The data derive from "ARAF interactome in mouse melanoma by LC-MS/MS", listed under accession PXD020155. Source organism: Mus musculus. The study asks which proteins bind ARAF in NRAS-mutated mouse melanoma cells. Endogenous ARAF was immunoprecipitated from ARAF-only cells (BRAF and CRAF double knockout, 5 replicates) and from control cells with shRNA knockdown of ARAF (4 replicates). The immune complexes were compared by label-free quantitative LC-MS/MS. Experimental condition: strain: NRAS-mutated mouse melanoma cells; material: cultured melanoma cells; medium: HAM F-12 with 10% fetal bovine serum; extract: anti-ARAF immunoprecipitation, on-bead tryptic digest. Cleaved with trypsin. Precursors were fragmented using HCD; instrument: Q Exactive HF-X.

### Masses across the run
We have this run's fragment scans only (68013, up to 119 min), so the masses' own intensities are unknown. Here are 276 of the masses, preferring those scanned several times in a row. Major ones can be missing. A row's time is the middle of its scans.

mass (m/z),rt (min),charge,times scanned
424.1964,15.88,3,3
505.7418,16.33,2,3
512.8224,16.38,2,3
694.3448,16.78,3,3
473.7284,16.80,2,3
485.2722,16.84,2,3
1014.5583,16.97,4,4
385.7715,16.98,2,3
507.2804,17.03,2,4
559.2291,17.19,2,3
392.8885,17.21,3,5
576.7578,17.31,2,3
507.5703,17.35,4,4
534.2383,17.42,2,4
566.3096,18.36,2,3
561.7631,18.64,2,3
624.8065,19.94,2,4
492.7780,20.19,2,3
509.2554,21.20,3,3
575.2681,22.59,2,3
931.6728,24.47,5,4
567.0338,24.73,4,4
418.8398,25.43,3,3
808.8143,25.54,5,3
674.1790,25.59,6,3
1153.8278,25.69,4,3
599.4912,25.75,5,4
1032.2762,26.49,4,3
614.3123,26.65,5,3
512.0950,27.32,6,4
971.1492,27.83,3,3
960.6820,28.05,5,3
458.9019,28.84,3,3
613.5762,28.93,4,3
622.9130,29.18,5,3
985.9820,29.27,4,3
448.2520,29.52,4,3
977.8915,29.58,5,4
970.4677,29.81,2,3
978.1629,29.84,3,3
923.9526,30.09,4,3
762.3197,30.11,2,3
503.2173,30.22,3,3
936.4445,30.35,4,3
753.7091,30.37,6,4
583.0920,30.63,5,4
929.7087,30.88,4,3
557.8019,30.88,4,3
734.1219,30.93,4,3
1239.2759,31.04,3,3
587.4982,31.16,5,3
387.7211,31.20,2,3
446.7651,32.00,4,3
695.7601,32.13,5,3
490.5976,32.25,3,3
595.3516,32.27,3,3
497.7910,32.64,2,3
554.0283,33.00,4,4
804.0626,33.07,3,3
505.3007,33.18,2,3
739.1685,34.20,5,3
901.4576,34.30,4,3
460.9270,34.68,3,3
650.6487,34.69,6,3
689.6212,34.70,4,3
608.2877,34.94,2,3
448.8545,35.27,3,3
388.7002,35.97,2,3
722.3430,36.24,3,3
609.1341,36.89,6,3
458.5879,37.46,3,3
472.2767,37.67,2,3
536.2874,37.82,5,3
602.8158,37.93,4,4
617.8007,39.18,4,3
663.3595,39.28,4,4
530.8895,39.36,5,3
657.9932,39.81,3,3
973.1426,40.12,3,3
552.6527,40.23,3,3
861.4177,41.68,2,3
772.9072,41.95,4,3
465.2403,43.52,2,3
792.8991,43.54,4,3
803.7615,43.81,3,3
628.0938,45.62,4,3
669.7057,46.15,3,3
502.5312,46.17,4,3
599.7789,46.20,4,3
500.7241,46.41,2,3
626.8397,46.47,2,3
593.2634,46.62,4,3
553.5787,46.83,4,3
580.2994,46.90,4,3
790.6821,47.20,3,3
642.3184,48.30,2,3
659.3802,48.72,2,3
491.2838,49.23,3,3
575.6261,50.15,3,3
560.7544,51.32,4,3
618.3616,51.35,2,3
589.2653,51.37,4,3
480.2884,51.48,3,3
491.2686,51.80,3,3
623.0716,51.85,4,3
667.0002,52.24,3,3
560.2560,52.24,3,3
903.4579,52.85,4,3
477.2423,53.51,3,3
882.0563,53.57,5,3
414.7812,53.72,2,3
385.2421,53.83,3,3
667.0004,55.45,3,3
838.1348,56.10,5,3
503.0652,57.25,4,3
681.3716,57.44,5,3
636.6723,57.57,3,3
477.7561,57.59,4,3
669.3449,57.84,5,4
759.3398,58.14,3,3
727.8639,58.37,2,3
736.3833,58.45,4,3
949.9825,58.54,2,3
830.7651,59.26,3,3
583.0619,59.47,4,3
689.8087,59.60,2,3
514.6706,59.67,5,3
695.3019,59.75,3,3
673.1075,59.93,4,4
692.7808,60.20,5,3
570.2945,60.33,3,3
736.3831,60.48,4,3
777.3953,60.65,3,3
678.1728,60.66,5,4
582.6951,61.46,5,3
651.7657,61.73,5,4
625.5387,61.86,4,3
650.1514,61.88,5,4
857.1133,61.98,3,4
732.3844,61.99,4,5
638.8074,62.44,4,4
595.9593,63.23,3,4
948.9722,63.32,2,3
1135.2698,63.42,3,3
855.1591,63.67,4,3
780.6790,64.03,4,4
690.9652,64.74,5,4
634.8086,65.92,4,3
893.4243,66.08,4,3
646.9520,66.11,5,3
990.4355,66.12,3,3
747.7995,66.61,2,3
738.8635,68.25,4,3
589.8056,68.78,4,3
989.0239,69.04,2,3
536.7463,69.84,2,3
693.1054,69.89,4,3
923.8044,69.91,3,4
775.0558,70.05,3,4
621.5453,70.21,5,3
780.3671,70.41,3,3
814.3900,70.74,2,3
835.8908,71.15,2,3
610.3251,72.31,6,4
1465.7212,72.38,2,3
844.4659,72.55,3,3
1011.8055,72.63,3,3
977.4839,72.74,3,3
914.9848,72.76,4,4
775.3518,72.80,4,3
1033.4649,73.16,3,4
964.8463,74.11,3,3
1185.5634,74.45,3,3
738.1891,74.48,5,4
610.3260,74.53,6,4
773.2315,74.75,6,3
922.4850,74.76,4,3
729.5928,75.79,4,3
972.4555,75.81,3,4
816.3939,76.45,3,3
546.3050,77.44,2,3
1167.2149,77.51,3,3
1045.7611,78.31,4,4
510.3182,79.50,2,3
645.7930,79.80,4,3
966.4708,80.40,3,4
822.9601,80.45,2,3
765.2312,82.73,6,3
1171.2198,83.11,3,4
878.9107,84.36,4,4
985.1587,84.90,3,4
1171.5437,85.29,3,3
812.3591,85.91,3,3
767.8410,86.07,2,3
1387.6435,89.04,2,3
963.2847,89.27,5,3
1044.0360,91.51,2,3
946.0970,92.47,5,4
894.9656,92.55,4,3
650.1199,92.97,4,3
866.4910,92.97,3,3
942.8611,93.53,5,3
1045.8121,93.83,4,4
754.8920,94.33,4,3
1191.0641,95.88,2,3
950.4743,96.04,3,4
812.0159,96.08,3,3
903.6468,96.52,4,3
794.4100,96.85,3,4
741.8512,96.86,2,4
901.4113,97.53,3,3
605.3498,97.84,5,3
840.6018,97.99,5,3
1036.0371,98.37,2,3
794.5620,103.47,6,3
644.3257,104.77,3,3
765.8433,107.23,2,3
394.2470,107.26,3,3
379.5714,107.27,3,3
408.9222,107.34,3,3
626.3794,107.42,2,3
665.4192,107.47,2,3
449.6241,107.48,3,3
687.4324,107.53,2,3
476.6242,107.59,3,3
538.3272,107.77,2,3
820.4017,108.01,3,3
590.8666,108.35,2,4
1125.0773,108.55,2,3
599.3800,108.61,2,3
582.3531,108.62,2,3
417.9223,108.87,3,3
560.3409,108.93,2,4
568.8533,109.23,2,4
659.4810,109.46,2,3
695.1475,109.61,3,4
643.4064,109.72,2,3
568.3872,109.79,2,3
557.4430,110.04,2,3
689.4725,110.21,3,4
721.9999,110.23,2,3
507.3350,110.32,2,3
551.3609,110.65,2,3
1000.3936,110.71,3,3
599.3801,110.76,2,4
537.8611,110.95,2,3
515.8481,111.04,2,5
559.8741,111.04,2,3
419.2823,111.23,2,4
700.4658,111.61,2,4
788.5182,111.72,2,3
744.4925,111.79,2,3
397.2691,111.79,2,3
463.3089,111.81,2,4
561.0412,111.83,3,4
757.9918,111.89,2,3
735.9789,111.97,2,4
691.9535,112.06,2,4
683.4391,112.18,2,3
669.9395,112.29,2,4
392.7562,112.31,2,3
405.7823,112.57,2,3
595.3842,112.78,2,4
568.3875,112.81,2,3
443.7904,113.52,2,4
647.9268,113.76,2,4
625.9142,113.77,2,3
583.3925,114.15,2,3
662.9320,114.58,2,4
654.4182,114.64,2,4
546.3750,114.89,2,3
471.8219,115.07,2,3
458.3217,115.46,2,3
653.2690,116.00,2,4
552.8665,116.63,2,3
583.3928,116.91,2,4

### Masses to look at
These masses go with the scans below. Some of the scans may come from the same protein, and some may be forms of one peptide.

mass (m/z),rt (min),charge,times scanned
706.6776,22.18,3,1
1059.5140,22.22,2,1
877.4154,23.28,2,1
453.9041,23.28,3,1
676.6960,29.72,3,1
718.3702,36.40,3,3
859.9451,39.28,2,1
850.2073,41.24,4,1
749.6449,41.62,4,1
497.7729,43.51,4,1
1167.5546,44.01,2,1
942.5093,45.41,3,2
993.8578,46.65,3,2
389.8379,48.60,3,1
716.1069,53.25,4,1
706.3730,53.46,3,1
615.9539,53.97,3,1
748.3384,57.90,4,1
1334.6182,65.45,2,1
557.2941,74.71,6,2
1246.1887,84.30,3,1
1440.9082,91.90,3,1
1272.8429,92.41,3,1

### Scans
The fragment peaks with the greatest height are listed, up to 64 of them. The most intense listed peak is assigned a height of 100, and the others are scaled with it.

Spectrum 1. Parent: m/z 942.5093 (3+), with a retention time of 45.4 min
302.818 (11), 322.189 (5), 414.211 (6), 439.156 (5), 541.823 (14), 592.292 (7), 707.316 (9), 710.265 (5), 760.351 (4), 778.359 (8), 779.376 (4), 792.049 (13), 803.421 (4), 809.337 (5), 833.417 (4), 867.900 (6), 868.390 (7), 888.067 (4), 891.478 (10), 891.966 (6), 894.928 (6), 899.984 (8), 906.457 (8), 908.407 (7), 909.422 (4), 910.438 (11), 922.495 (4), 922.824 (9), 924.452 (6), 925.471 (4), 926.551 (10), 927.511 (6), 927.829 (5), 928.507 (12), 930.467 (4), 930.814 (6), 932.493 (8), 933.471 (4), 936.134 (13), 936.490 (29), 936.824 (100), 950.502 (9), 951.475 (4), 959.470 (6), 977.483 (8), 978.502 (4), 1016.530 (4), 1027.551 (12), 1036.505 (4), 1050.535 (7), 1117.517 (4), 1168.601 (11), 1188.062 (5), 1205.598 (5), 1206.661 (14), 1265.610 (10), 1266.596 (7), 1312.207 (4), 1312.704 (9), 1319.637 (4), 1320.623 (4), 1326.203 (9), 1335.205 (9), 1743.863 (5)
Interpretation: RGAESILAASAPPQHQERPGAVAIGSVR, 60%
Protein: Ataxin-2-like protein (Atxn2l, Q7TQH0), if the peptide is right
Fragment matches:
y10: 926.551
y11^2: 541.823
y17^2: 899.984
y24^2: 1206.661
y27^2: 1335.205
b4: 414.211
b11: 1027.551
b17: 1743.863
b18^2: 950.502
b27^2: 1326.203
y17-17^2: 891.478
prec-18^3: 936.490
prec-17^3: 936.824

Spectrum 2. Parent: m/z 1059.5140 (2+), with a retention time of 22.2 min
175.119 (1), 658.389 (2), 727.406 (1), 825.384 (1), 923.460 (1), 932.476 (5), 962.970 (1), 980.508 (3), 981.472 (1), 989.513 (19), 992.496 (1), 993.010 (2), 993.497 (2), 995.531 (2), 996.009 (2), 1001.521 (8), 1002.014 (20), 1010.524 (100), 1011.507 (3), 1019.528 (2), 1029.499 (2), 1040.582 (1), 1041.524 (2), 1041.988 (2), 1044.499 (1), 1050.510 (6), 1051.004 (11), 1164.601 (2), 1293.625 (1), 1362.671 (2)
Interpretation: HSAVQRQGSGRES[Phospho]PSLVSR, 60%
Protein: Ataxin-2-like protein (Atxn2l, Q7TQH0), if the peptide is right
Fragment matches:
y1: 175.119
y6: 658.389
y7: 825.384
b11: 1164.601
b12: 1293.625
y7-98: 727.406
b13-98: 1362.671
b18-98^2: 923.460
prec-98^2: 1010.524
prec-18^2: 1050.510
prec-17^2: 1051.004

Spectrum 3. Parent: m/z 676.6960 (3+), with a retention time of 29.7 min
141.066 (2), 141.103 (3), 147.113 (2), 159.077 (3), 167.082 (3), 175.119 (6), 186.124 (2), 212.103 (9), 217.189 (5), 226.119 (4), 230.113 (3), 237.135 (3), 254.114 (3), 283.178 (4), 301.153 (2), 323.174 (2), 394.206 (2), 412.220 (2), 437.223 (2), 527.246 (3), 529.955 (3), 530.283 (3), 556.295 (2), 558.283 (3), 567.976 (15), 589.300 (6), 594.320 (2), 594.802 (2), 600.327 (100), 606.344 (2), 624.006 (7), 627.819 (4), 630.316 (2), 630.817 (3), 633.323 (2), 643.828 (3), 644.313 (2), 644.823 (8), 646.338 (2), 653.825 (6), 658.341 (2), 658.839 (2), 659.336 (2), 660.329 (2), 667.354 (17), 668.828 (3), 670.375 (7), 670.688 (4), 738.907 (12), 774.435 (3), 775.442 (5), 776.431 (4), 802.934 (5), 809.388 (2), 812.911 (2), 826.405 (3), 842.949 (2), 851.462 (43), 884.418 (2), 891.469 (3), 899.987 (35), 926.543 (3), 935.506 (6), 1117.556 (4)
Interpretation: ASAPPQHQERPGAVAIGSVR, 90%
Protein: Ataxin-2-like protein (Atxn2l, Q7TQH0)
Fragment matches:
y1: 175.119
y10: 926.543
y12^2: 606.344
y13^2: 670.375
y14^2: 738.907
y15^2: 802.934
y16^2: 851.462
y17^2: 899.987
y17^3: 600.327
y18^2: 935.506
y18^3: 624.006
b2: 159.077
b3: 230.113
y16-17^2: 842.949
y17-17^2: 891.469
b2-18: 141.066
b3-18: 212.103
prec-18^3: 670.688
int PGA: 226.119
int PPQ: 323.174
int APPQ: 394.206

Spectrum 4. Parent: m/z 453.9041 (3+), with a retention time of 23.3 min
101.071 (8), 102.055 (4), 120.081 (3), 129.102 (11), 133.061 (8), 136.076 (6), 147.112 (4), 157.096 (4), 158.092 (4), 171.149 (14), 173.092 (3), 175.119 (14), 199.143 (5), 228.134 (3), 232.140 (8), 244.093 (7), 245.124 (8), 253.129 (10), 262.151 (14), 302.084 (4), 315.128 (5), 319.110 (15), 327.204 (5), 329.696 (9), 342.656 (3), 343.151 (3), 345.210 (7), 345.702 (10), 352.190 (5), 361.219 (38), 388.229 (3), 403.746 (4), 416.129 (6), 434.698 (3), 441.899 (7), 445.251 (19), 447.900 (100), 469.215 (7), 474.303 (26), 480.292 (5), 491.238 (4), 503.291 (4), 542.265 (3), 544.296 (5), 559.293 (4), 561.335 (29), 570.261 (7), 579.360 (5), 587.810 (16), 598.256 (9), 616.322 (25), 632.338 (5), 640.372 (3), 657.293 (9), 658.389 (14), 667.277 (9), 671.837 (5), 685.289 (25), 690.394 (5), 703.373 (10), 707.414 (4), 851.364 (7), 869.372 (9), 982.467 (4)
Interpretation: QGSGRESPSLVSR, 99%
Protein: Ataxin-2-like protein (Atxn2l, Q7TQH0)
Fragment matches:
y1: 175.119
y2: 262.151
y3: 361.219
y4: 474.303
y5: 561.335
y6: 658.389
y6^2: 329.696
y10^2: 544.296
y11^2: 587.810
y12^2: 616.322
y6-18: 640.372
b5-17: 469.215
b6-17: 598.256
b7-17: 685.289
b7-18^2: 342.656
b7-17^2: 343.151
b9-17: 869.372
b9-18^2: 434.698
b10-18^2: 491.238
a1: 101.071
a2: 158.092
a3: 245.124
prec-18^3: 447.900
immonium E: 102.055

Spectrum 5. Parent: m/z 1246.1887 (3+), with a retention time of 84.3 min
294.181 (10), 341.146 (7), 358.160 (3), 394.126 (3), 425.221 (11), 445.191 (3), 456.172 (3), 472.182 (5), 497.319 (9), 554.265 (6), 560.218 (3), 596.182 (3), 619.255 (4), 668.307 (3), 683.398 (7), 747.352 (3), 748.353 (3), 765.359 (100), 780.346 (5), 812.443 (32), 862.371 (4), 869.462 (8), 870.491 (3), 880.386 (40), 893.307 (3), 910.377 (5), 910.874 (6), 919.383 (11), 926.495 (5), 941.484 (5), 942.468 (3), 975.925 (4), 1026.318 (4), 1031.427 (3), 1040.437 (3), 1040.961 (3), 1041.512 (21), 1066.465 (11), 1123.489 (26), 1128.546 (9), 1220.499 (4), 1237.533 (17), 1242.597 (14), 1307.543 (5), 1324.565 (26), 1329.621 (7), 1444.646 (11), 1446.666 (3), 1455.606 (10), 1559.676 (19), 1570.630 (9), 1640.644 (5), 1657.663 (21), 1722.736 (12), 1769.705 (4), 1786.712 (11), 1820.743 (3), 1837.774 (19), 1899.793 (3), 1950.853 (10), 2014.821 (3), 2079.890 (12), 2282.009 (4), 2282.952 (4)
Interpretation: VLQRWEGGDSNSDDYDLESDMSNGWDPNEMFK, 99%
Protein: Ataxin-2-like protein (Atxn2l, Q7TQH0)
Fragment matches:
y2: 294.181
y3: 425.221
y4: 554.265
y5: 668.307
y6: 765.359
y7: 880.386
y8: 1066.465
y9: 1123.489
y10: 1237.533
y11: 1324.565
y12: 1455.606
y13: 1570.630
y14: 1657.663
y15: 1786.712
y16: 1899.793
y17: 2014.821
b4: 497.319
b5: 683.398
b6: 812.443
b7: 869.462
b8: 926.495
b9: 1041.512
b10: 1128.546
b11: 1242.597
b12: 1329.621
b13: 1444.646
b14: 1559.676
b14^2: 780.346
b15: 1722.736
b16: 1837.774
b16^2: 919.383
b17: 1950.853
b17^2: 975.925
b18: 2079.890
b23^2: 1307.543
y6-18: 747.352
y7-18: 862.371
y10-17: 1220.499
y14-17: 1640.644
b16-17: 1820.743
b16-18^2: 910.377
b16-17^2: 910.874
int PNE: 341.146
int DLE: 358.160
int DDY: 394.126
int DLES: 445.191
int DPNE: 456.172
int PNEMF: 619.255

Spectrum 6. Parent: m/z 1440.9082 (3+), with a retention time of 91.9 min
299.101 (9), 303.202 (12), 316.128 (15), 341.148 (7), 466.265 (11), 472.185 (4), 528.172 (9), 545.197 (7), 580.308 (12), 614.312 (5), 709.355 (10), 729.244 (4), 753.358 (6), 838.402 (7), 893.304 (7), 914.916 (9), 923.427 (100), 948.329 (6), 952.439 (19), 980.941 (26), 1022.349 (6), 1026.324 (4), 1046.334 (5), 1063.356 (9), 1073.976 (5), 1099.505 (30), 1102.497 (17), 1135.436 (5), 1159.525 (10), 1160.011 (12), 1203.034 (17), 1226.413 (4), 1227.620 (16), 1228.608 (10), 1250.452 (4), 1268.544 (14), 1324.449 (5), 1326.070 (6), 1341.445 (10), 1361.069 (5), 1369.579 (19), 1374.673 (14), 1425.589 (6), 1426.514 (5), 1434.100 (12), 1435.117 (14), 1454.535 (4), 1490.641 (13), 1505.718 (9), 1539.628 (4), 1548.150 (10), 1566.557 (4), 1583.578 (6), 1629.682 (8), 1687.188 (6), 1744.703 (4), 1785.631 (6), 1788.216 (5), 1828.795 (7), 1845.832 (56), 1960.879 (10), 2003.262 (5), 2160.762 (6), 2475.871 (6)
Interpretation: WEGGDSNSDDYDLESDMSNGWDPNEMFKFNEENYGVK, 99%
Protein: Ataxin-2-like protein (Atxn2l, Q7TQH0)
Fragment matches:
y3: 303.202
y4: 466.265
y5: 580.308
y6: 709.355
y7: 838.402
y8: 952.439
y9: 1099.505
y10: 1227.620
y10^2: 614.312
y11: 1374.673
y12: 1505.718
y12^2: 753.358
y15: 1845.832
y15^2: 923.427
y16: 1960.879
y16^2: 980.941
y17^2: 1073.976
y18^2: 1102.497
y19^2: 1159.525
y20^2: 1203.034
y21^2: 1268.544
y22^2: 1326.070
y23^2: 1369.579
y24^2: 1434.100
y25^2: 1490.641
y26^2: 1548.150
y27^2: 1629.682
y28^2: 1687.188
y29^2: 1744.703
y30^2: 1788.216
b2: 316.128
b5: 545.197
b9: 948.329
b10: 1063.356
b11: 1226.413
b12: 1341.445
b13: 1454.535
b14: 1583.578
b16: 1785.631
b22: 2475.871
y15-17: 1828.795
y15-17^2: 914.916
y23-17^2: 1361.069
y24-17^2: 1425.589
y26-17^2: 1539.628
b7-17: 729.244
b10-17: 1046.334
b14-17: 1566.557
int PNE: 341.148
int PNEM: 472.185

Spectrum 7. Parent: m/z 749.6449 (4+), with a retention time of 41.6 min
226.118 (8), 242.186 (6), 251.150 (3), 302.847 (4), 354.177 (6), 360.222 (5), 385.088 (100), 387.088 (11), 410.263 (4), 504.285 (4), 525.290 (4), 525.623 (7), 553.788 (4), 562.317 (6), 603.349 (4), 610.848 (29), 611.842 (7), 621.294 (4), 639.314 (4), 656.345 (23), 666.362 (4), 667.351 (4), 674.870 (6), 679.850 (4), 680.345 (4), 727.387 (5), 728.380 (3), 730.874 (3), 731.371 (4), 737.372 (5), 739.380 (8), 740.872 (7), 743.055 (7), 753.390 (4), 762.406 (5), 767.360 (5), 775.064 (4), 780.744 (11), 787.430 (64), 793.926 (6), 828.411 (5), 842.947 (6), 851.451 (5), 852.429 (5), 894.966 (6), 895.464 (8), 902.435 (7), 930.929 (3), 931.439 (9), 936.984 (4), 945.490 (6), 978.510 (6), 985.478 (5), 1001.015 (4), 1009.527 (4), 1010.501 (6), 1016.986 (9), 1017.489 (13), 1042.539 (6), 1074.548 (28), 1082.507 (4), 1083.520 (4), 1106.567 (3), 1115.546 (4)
Interpretation: [Acetyl]-M[Oxidation]LKPQPPQQTSQPQQPPPTQQAVARR, 90%
Protein: Ataxin-2-like protein (Atxn2l, Q7TQH0)
Fragment matches:
y10^2: 562.317
y11^2: 610.848
y12^2: 674.870
y14^2: 787.430
y14^3: 525.290
y15^2: 851.451
y16^2: 894.966
y17^2: 945.490
y18^2: 1009.527
y21^3: 780.744
b5: 656.345
b6: 753.390
b8: 978.510
b9: 1106.567
b9^2: 553.788
b16^2: 936.984
b17^2: 985.478
y12-17^2: 666.362
y15-17^2: 842.947
y18-17^2: 1001.015
b5-17: 639.314
int PQQ: 354.177
y14^3 M+1: 525.623
y16^2 M+1: 895.464

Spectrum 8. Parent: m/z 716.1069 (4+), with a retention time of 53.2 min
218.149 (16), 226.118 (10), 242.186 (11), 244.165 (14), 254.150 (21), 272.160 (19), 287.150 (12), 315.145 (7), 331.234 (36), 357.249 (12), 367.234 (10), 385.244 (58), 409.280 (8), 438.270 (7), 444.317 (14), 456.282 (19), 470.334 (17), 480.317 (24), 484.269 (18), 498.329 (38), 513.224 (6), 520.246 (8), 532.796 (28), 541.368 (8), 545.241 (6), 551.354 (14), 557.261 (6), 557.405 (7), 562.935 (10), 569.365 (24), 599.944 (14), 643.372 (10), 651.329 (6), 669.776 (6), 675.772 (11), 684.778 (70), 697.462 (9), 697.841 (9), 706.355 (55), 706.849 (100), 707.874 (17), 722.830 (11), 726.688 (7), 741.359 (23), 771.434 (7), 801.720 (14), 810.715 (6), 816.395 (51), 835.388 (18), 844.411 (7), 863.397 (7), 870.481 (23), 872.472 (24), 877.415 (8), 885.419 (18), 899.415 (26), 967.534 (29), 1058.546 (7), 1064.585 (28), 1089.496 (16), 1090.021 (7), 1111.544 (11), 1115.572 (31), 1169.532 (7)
Interpretation: MLKPQPPQQTS[Phospho]QPQQPPPTQQAVAR, 20%; else MLKPQPPQQT[Phospho]SQPQQPPPTQQAVAR, 10%
Protein: Ataxin-2-like protein (Atxn2l, Q7TQH0), if the peptide is right
Fragment matches under the best match:
y8: 870.481
y9: 967.534
y9^2: 484.269
y10: 1064.585
y10^2: 532.796
b12^2: 722.830
b14^2: 835.388
b15^2: 899.415

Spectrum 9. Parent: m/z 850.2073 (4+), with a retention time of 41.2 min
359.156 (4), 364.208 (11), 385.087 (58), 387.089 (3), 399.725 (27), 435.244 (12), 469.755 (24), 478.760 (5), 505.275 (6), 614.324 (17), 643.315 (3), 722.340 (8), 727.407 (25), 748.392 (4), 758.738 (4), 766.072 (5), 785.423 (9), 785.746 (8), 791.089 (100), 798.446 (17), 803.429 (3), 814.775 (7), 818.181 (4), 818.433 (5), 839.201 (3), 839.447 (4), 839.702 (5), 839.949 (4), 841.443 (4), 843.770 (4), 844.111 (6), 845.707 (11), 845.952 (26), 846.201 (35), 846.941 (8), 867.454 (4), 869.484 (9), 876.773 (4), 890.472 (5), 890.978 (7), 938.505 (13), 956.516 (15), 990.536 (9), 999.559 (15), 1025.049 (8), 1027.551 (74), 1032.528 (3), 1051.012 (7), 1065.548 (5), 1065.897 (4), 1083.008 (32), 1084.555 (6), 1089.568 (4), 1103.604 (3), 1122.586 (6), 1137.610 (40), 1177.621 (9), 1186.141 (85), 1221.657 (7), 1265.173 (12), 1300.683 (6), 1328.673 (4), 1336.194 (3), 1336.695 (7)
Interpretation: RGAESILAASAPPQHQERPGAVAIGSVRGQTTGK, 90%
Protein: Ataxin-2-like protein (Atxn2l, Q7TQH0)
Fragment matches:
y10: 990.536
y11: 1103.604
y20^2: 1025.049
y22^2: 1137.610
y22^3: 758.738
y23^2: 1186.141
y23^3: 791.089
y24^3: 814.775
y25^2: 1265.173
y25^3: 843.770
y26^2: 1300.683
y26^3: 867.454
y27^2: 1336.194
b6: 614.324
b7: 727.407
b7^2: 364.208
b8: 798.446
b8^2: 399.725
b9: 869.484
b9^2: 435.244
b10: 956.516
b10^2: 478.760
b11: 1027.551
b13: 1221.657
b24^3: 803.429
b32^3: 1065.548
b33^3: 1084.555
y23-17^2: 1177.621
b10-18: 938.505
b10-18^2: 469.755
b11-18^2: 505.275
a11: 999.559
prec-18^4: 845.707
prec-17^4: 845.952
y25^3 M+1: 844.111
prec-17^4 M+1: 846.201
y27^2 M+1: 1336.695

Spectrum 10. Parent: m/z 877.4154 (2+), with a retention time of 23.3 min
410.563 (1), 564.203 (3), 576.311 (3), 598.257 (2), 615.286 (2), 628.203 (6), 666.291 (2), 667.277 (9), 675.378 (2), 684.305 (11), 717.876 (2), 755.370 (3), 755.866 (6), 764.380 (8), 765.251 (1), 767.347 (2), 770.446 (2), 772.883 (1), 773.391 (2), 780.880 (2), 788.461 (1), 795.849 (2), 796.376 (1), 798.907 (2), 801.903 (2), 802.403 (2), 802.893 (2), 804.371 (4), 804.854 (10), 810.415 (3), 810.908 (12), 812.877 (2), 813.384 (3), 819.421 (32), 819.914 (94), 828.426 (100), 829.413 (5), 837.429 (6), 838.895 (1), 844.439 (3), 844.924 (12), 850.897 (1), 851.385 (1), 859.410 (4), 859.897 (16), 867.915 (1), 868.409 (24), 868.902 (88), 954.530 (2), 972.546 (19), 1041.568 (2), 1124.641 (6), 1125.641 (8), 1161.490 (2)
Interpretation: QGSGRES[Phospho]PSLVSREGK, 90%
Protein: Ataxin-2-like protein (Atxn2l, Q7TQH0)
Fragment matches:
y5: 576.311
y6: 675.378
y7: 788.461
y9: 972.546
y15^2: 813.384
b6: 615.286
b15^2: 804.371
y7-18: 770.446
y9-18: 954.530
y10-98: 1041.568
b6-17: 598.257
b7-98: 684.305
b7-17: 765.251
b11-17: 1161.490
b14-17^2: 767.347
b15-98^2: 755.370
b15-17^2: 795.849
prec-98^2: 828.426
prec-18^2: 868.409
prec-17^2: 868.902
b15-98^2 M+1: 755.866

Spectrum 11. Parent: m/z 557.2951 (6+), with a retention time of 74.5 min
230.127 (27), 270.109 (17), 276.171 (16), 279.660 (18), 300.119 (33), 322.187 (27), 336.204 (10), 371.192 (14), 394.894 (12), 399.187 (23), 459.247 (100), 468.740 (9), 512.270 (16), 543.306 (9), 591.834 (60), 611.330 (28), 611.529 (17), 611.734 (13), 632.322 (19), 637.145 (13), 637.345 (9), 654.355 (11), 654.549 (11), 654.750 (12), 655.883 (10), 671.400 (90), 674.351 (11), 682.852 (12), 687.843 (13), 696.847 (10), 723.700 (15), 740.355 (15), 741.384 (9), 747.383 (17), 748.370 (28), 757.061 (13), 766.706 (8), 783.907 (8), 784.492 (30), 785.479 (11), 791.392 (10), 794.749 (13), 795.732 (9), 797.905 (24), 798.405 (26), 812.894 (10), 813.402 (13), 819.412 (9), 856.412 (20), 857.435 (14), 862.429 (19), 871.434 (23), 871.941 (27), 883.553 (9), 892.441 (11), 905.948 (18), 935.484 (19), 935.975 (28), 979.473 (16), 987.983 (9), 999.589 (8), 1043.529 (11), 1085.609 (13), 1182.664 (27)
Interpretation: ASEPAGGPRREDIVDTMVFKPSDVLLVHFR, 90%
Protein: Ataxin-2-like protein (Atxn2l, Q7TQH0)
Fragment matches:
y2: 322.187
y3: 459.247
y3^2: 230.127
y4^2: 279.660
y5: 671.400
y5^2: 336.204
y6: 784.492
y7: 883.553
y9: 1085.609
y9^2: 543.306
y10: 1182.664
y10^2: 591.834
y10^3: 394.894
y11^2: 655.883
b23^3: 819.412
b3-18: 270.109
int PSD: 300.119
int PSDV: 399.187
int PSDVL: 512.270

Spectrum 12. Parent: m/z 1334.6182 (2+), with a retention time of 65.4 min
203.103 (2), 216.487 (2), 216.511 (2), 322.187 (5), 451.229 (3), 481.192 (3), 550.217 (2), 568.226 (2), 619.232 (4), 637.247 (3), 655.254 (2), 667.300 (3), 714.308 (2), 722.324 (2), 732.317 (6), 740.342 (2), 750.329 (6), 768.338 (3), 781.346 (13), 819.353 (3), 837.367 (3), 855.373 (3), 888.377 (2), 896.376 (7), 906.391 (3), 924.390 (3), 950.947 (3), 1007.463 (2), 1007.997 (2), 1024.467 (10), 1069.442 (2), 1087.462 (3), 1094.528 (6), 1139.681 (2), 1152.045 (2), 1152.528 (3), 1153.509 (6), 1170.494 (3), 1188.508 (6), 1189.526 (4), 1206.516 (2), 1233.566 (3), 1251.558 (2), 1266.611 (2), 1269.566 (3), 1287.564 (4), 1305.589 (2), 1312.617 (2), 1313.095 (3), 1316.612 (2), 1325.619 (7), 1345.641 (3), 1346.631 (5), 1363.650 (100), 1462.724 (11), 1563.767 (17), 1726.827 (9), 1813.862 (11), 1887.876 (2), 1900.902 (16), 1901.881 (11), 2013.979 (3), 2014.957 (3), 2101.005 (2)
Interpretation: TTYDSSLSSYTVPLEKDNSEEFR, 99%
Protein: Ataxin-2-like protein (Atxn2l, Q7TQH0)
Fragment matches:
y2: 322.187
y3: 451.229
y5: 667.300
y6: 781.346
y7: 896.376
y8: 1024.467
y9: 1153.509
y10: 1266.611
y11: 1363.650
y12: 1462.724
y13: 1563.767
y14: 1726.827
y15: 1813.862
y16: 1900.902
y16^2: 950.947
y17: 2013.979
y18: 2101.005
y19^2: 1094.528
y20^2: 1152.045
y21^2: 1233.566
b2: 203.103
b4: 481.192
b5: 568.226
b6: 655.254
b7: 768.338
b8: 855.373
b11: 1206.516
b12: 1305.589
b17: 1887.876
y11-18: 1345.641
y11-17: 1346.631
b5-18: 550.217
b6-18: 637.247
b7-18: 750.329
b8-18: 837.367
b9-18: 924.390
b10-18: 1087.462
b11-18: 1188.508
b12-18: 1287.564
a7: 740.342
prec-18^2: 1325.619

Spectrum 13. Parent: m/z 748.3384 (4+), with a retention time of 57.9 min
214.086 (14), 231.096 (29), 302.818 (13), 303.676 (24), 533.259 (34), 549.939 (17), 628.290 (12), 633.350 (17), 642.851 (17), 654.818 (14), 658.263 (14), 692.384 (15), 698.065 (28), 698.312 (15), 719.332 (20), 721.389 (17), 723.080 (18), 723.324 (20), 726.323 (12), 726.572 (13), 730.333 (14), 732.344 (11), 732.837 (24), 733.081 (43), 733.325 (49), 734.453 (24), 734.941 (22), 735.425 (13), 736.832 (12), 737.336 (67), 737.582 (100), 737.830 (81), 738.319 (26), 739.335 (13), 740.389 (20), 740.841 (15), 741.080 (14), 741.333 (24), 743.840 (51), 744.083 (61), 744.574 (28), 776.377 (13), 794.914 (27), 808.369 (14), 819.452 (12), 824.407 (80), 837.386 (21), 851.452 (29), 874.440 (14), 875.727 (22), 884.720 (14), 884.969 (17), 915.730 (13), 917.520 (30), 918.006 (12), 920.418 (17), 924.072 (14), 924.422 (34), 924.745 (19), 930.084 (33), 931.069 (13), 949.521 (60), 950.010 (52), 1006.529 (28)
Interpretation: unidentified

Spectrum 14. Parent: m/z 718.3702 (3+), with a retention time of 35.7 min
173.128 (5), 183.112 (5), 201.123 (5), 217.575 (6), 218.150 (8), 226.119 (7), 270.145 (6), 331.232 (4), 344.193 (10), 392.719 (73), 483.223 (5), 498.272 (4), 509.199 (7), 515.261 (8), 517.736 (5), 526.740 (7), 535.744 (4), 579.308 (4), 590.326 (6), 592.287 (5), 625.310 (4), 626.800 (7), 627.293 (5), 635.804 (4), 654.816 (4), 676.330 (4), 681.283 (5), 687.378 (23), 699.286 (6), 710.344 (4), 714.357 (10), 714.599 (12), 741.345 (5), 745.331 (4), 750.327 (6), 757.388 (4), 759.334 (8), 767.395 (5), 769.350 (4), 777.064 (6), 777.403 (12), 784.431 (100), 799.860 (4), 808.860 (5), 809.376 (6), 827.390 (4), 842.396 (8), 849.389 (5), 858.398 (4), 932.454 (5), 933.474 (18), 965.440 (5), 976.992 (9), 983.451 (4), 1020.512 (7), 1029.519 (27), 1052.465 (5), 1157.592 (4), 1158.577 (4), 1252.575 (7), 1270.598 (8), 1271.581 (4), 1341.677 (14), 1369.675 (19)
Interpretation: LSSPSNRPSGEASVPPTSAVGR, 90%
Protein: a variant or close relative of Ataxin-2-like protein (Atxn2l, Q7TQH0)
Fragment matches:
y6: 590.326
y7: 687.378
y7^2: 344.193
y8: 784.431
y8^2: 392.719
y19^2: 933.474
y20^2: 976.992
y21^2: 1020.512
b2: 201.123
b12^2: 592.287
b13: 1270.598
b13^2: 635.804
b14: 1369.675
y8-17: 767.395
b2-18: 183.112
b3-18: 270.145
b13-18: 1252.575
b13-18^2: 626.800
b13-17^2: 627.293
b14-18^2: 676.330
a2: 173.128
a14: 1341.677

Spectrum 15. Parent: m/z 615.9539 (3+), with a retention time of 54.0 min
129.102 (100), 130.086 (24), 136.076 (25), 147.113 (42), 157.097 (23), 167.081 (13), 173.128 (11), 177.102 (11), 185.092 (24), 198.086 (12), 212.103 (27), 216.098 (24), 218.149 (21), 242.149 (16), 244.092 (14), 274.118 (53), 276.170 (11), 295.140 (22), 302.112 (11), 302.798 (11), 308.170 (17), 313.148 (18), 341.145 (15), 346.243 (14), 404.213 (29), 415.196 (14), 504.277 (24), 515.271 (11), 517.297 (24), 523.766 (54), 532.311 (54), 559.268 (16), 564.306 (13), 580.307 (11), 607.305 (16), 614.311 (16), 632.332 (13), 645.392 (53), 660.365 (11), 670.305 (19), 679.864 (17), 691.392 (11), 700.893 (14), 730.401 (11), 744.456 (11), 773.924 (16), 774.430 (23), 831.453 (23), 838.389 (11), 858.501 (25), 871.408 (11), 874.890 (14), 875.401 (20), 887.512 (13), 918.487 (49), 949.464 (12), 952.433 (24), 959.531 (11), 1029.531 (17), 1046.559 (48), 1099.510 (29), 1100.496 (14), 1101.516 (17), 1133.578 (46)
Relative to scan 6, this peptide measures about 2474.86 Da lighter. Shared peaks include that scan's y5, y7, y8, y9 and y10^2.
Interpretation: PNEMFKFNEENYGVK, 99%
Protein: Ataxin-2-like protein (Atxn2l, Q7TQH0)
Fragment matches:
y1: 147.113
y5: 580.307
y7: 838.389
y8: 952.433
y9: 1099.510
y10^2: 614.311
y14^2: 874.890
b2: 212.103
b3: 341.145
y1-18: 129.102
y1-17: 130.086
a3: 313.148
immonium Y: 136.076

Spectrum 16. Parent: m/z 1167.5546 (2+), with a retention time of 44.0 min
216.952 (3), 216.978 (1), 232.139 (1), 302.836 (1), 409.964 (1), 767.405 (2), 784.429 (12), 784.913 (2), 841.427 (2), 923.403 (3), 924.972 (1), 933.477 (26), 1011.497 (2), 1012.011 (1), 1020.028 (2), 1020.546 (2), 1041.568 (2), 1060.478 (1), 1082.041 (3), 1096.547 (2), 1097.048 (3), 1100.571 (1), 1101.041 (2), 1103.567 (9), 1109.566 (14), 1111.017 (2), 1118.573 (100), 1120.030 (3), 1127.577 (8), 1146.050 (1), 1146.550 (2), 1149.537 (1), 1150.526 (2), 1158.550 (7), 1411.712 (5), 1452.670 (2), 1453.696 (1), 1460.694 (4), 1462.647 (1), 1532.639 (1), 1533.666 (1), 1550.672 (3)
Against scan 14, this peptide measures about 181.01 Da heavier. The peaks in common include scan 14's y8 and y19^2. Shifted by that mass: scan 14's b14 to 1550.672 (b15 here).
Interpretation: TLSS[Phospho]PSNRPSGEASVPPTSAVGR, 65%; else TLS[Phospho]SPSNRPSGEASVPPTSAVGR, 10%
Protein: a variant or close relative of Ataxin-2-like protein (Atxn2l, Q7TQH0), if the peptide is right
Fragment matches under the best match:
y2: 232.139
y8: 784.429
y11: 1041.568
y15: 1411.712
y17^2: 841.427
y19^2: 933.477
y21^2: 1060.478
b8: 923.403
b15: 1550.672
y8-17: 767.405
y19-17^2: 924.972
y21-98^2: 1011.497
b15-17: 1533.666
prec-98^2: 1118.573
prec-18^2: 1158.550

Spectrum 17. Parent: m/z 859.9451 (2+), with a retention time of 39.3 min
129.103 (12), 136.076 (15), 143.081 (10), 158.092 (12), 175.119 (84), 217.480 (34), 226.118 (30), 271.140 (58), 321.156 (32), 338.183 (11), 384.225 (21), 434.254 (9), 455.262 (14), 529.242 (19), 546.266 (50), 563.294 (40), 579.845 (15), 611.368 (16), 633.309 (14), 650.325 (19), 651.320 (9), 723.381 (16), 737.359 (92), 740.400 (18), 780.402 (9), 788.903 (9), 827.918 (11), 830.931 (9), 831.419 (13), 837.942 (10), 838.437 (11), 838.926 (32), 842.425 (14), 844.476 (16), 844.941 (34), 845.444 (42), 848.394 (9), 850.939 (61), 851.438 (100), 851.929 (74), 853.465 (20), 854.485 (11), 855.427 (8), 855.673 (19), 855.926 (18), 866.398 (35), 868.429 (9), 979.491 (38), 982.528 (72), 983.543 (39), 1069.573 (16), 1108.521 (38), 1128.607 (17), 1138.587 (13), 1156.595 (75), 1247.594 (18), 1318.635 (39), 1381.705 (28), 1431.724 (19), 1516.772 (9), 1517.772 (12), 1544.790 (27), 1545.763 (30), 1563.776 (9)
Interpretation: AAQLAREIESSPQYR, 99%
Protein: Ataxin-2-like protein (Atxn2l, Q7TQH0)
Fragment matches:
y1: 175.119
y2: 338.183
y4: 563.294
y5: 650.325
y6: 737.359
y7: 866.398
y8: 979.491
y9: 1108.521
y13^2: 788.903
b2: 143.081
b3: 271.140
b4: 384.225
b5: 455.262
b6: 611.368
b7: 740.400
b9: 982.528
b10: 1069.573
b11: 1156.595
b13: 1381.705
y1-17: 158.092
y2-17: 321.156
y4-17: 546.266
y7-18: 848.394
y10-17: 1247.594
y11-17: 1318.635
y12-17: 1431.724
y13-17^2: 780.402
b7-17: 723.381
b11-18: 1138.587
a11: 1128.607
prec-18^2: 850.939
prec-17^2: 851.438
int PQ: 226.118
immonium Y: 136.076

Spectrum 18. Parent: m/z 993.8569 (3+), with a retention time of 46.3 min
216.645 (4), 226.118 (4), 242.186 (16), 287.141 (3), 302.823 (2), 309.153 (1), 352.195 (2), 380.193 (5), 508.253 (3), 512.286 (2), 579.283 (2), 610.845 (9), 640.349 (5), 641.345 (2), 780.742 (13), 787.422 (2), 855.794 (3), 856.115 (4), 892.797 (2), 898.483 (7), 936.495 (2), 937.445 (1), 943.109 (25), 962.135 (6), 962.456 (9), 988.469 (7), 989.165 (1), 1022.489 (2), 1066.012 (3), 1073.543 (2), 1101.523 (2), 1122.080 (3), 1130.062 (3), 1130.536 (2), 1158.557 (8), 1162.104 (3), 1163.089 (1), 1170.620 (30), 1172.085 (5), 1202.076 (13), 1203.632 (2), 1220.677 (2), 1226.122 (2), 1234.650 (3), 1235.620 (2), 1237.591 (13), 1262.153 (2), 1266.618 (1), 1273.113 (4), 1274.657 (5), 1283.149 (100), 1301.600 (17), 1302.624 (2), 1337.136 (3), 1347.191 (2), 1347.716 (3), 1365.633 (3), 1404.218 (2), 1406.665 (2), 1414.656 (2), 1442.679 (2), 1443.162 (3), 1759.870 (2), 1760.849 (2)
Against scan 7, this peptide measures about 16.00 Da lighter. Shared peaks include that scan's y11^2 and y14^2. Shifted by that mass: that scan's b5 to 640.349.
Interpretation: [Acetyl]-MLKPQPPQQTSQPQQPPPTQQAVARR, 90%
Protein: Ataxin-2-like protein (Atxn2l, Q7TQH0)
Fragment matches:
y11: 1220.677
y11^2: 610.845
y14^2: 787.422
y19^2: 1073.543
y20^2: 1122.080
y21^2: 1170.620
y22^2: 1234.650
y23^2: 1283.149
y24^2: 1347.191
b2: 287.141
b4: 512.286
b5: 640.349
b15: 1759.870
y11-17: 1203.632
y17-18^2: 936.495
y21-17^2: 1162.104
y22-17^2: 1226.122
y23-17^2: 1274.657
int PQ: 226.118
int LK: 242.186

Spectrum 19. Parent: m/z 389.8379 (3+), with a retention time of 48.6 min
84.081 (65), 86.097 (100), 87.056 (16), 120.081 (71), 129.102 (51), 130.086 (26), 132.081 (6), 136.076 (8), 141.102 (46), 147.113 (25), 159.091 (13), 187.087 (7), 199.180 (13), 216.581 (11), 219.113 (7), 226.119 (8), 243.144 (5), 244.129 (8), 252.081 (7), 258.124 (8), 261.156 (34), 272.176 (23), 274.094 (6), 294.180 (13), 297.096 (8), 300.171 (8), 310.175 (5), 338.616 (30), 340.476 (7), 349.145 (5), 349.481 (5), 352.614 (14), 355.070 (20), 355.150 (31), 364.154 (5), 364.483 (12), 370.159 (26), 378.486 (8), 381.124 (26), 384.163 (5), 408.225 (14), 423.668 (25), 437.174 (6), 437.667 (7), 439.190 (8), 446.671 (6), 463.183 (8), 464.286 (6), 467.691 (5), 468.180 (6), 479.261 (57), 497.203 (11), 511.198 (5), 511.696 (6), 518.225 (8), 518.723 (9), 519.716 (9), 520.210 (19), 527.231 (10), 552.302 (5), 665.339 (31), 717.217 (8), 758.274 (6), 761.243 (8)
Interpretation: NGTTYEGIFK with a calcium ion in place of two protons (+37.947 Da); the site is not settled, 70%
Protein: Ataxin-2-like protein (Atxn2l, Q7TQH0), if the peptide is right
Fragment matches:
y1: 147.113
y2: 294.180
y4: 464.286
y9^2: 527.231
b7: 761.243
y1-18: 129.102
y1-17: 130.086
y7-18^2: 439.190
y9-18^2: 518.225
y9-17^2: 518.723
a1: 87.056
prec-17^3: 384.163
immonium K-17: 84.081
immonium L/I: 86.097
immonium F: 120.081
immonium Y: 136.076

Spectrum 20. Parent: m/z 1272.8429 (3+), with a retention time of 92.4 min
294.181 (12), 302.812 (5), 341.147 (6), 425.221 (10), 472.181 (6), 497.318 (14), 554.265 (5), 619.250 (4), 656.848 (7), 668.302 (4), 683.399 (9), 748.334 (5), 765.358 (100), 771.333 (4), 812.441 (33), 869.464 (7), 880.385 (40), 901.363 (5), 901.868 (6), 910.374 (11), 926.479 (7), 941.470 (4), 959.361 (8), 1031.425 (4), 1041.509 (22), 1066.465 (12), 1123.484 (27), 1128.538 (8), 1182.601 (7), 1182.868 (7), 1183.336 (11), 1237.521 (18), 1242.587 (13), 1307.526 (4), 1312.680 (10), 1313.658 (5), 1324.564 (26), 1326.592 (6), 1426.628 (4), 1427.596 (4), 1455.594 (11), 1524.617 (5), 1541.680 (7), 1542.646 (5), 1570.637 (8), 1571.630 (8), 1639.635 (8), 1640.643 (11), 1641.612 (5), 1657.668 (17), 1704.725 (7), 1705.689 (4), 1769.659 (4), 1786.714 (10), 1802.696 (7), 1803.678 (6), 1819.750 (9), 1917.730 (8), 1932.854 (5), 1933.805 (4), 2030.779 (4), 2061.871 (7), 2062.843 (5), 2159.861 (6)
Compared with scan 5, the neutral mass is about 79.96 Da heavier. Shared peaks include that scan's y8, y9, y10, y11, y12, y13, y14 and y15. Shifted by that mass, divided by the ion's charge: scan 5's b13 to 1524.617, b14 to 1639.635, b15 to 1802.696, b16 to 1917.730, b16^2 to 959.361.
Interpretation: VLQRWEGGDSNS[Phospho]DDYDLESDMSNGWDPNEMFK, 95%
Protein: Ataxin-2-like protein (Atxn2l, Q7TQH0)
Fragment matches:
y2: 294.181
y3: 425.221
y4: 554.265
y5: 668.302
y6: 765.358
y7: 880.385
y8: 1066.465
y9: 1123.484
y10: 1237.521
y11: 1324.564
y12: 1455.594
y13: 1570.637
y14: 1657.668
y15: 1786.714
b4: 497.318
b5: 683.399
b6: 812.441
b7: 869.464
b8: 926.479
b9: 1041.509
b10: 1128.538
b11: 1242.587
b13: 1524.617
b14: 1639.635
b15: 1802.696
b16: 1917.730
b16^2: 959.361
b17: 2030.779
b18: 2159.861
y6-17: 748.334
y11-17: 1307.526
y14-17: 1640.643
y15-17: 1769.659
b13-98: 1426.628
b14-98: 1541.680
b14-98^2: 771.333
b15-98: 1704.725
b16-98: 1819.750
b16-98^2: 910.374
b17-98: 1932.854
b18-98: 2061.871
b18-98^2: 1031.425
int PNE: 341.147
int PNEMF: 619.250
y13 M+1: 1571.630

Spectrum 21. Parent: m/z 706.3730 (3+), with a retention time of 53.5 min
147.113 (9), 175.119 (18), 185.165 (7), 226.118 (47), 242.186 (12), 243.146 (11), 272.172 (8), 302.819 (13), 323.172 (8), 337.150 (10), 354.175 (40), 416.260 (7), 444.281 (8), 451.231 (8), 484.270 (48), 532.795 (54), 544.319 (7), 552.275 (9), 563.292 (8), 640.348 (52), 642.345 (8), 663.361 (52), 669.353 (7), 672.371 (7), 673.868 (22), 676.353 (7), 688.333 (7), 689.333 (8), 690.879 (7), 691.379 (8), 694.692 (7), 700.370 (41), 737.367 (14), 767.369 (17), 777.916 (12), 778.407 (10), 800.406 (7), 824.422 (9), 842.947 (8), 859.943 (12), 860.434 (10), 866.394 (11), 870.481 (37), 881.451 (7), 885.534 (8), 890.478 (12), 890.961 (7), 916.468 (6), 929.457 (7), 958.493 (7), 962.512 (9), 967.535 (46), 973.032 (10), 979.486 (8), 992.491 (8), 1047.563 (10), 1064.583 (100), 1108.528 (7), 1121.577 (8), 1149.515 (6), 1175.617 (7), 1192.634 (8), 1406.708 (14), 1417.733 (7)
Relative to scan 17, this peptide measures about 398.22 Da heavier. The peaks in common include scan 17's y1, y4, y6, y7, y8 and y9.
Interpretation: ELRAAQLAREIESSPQYR, 99%
Protein: Ataxin-2-like protein (Atxn2l, Q7TQH0)
Fragment matches:
y1: 175.119
y4: 563.292
y6: 737.367
y7: 866.394
y8: 979.486
y9: 1108.528
y14^2: 824.422
y15^2: 859.943
y17^3: 663.361
b12^2: 690.879
b14^2: 777.916
b16^2: 890.478
b16-18^2: 881.451
prec-18^3: 700.370
b12^2 M+1: 691.379

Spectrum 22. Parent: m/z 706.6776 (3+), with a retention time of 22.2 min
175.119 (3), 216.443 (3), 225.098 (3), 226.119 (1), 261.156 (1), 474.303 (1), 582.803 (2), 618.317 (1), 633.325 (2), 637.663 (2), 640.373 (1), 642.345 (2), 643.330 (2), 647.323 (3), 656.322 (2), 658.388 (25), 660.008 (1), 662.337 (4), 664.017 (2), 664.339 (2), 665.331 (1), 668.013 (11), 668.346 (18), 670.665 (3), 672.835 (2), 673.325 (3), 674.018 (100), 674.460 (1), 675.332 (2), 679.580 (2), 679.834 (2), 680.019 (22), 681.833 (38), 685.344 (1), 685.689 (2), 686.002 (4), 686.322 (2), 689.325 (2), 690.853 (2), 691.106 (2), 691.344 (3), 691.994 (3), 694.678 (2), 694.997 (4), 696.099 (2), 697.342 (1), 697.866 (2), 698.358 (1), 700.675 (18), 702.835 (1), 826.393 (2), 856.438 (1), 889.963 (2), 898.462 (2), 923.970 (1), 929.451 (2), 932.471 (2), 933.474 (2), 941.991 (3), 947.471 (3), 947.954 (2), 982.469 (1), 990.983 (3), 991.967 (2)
Relative to scan 4, the neutral mass is about 758.32 Da heavier. The peaks in common include scan 4's y1, y4 and y6.
Interpretation: HSAVQRQGSGRES[Phospho]PSLVSR, 90%
Protein: Ataxin-2-like protein (Atxn2l, Q7TQH0)
Fragment matches:
y1: 175.119
y4: 474.303
y6: 658.388
y17^2: 947.471
y18^2: 990.983
b2: 225.098
b11^2: 582.803
b12^2: 647.323
y6-18: 640.373
y18-98^2: 941.991
y18-17^2: 982.469
b6-17: 662.337
b13-98^2: 681.833
prec-98^3: 674.018
prec-18^3: 700.675

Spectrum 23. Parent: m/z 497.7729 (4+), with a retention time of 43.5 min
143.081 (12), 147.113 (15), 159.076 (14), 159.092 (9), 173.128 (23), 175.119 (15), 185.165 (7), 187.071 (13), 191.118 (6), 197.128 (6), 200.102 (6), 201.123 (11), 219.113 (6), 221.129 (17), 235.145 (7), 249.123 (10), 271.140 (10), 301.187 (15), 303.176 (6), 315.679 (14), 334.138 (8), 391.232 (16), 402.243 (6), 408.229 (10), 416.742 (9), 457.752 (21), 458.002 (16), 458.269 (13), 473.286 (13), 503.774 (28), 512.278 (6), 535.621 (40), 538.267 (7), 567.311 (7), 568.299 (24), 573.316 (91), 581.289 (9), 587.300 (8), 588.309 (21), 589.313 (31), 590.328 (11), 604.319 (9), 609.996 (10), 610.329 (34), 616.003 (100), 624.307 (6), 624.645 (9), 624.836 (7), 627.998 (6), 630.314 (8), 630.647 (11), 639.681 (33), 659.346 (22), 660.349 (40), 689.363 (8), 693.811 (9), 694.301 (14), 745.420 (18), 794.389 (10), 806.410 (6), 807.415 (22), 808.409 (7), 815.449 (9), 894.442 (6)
Compared with scan 17, the neutral mass is about 269.19 Da heavier. Recurring here: scan 17's b2, b3 and y1.
Interpretation: AAQLAREIESSPQYRLR, 99%
Protein: Ataxin-2-like protein (Atxn2l, Q7TQH0)
Fragment matches:
y1: 175.119
y6^2: 416.742
y8^2: 503.774
y9^2: 568.299
y10^2: 624.836
y11^2: 689.363
y13^3: 535.621
y14^3: 573.316
y15^3: 616.003
y16^3: 639.681
b2: 143.081
b3: 271.140
y6-17: 815.449
y6-17^2: 408.229
Another precursor seems to contribute: DAFADAVQR, 2+, precursor 496.74. Ions: b2 187.071, y2 303.176, b3 334.138, y3 402.243, y4 473.286, y5 588.309, y6 659.346, y7 806.410

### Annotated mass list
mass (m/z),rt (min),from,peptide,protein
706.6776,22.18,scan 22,HSAVQRQGSGRES[Phospho]PSLVSR,Atxn2l
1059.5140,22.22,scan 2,HSAVQRQGSGRES[Phospho]PSLVSR (uncertain),"Atxn2l, if the peptide is right"
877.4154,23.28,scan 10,QGSGRES[Phospho]PSLVSREGK,Atxn2l
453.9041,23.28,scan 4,QGSGRESPSLVSR,Atxn2l
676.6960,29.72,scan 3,ASAPPQHQERPGAVAIGSVR,Atxn2l
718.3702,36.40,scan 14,LSSPSNRPSGEASVPPTSAVGR,a variant or close relative of Atxn2l
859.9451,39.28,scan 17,AAQLAREIESSPQYR,Atxn2l
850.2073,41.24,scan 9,RGAESILAASAPPQHQERPGAVAIGSVRGQTTGK,Atxn2l
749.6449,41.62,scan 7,[Acetyl]-M[Oxidation]LKPQPPQQTSQPQQPPPTQQAVARR,Atxn2l
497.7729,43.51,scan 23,AAQLAREIESSPQYRLR,Atxn2l
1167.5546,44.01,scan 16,TLSS[Phospho]PSNRPSGEASVPPTSAVGR (uncertain),"a variant or close relative of Atxn2l, if the peptide is right"
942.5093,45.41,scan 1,RGAESILAASAPPQHQERPGAVAIGSVR (uncertain),"Atxn2l, if the peptide is right"
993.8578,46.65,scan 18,[Acetyl]-MLKPQPPQQTSQPQQPPPTQQAVARR,Atxn2l
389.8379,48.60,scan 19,NGTTYEGIFK with a calcium ion in place of two protons (+37.947 Da); the site is not settled (uncertain),"Atxn2l, if the peptide is right"
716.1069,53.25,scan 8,MLKPQPPQQTS[Phospho]QPQQPPPTQQAVAR (only a guess),"Atxn2l, if the peptide is right"
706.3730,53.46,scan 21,ELRAAQLAREIESSPQYR,Atxn2l
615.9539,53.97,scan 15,PNEMFKFNEENYGVK,Atxn2l
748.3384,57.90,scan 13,not assigned,-
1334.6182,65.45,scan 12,TTYDSSLSSYTVPLEKDNSEEFR,Atxn2l
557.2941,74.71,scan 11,ASEPAGGPRREDIVDTMVFKPSDVLLVHFR,Atxn2l
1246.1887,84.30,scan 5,VLQRWEGGDSNSDDYDLESDMSNGWDPNEMFK,Atxn2l
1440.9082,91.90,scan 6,WEGGDSNSDDYDLESDMSNGWDPNEMFKFNEENYGVK,Atxn2l
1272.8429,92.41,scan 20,VLQRWEGGDSNS[Phospho]DDYDLESDMSNGWDPNEMFK,Atxn2l

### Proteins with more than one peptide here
- Scans 3, 4, 5, 6, 7, 9, 10, 11, 12, 14, 15, 17, 18, 20, 21, 22 and 23: 15 peptides of Ataxin-2-like protein (Atxn2l, Q7TQH0) or of its close relatives. Scans 1, 2, 8, 16 and 19 may belong here too.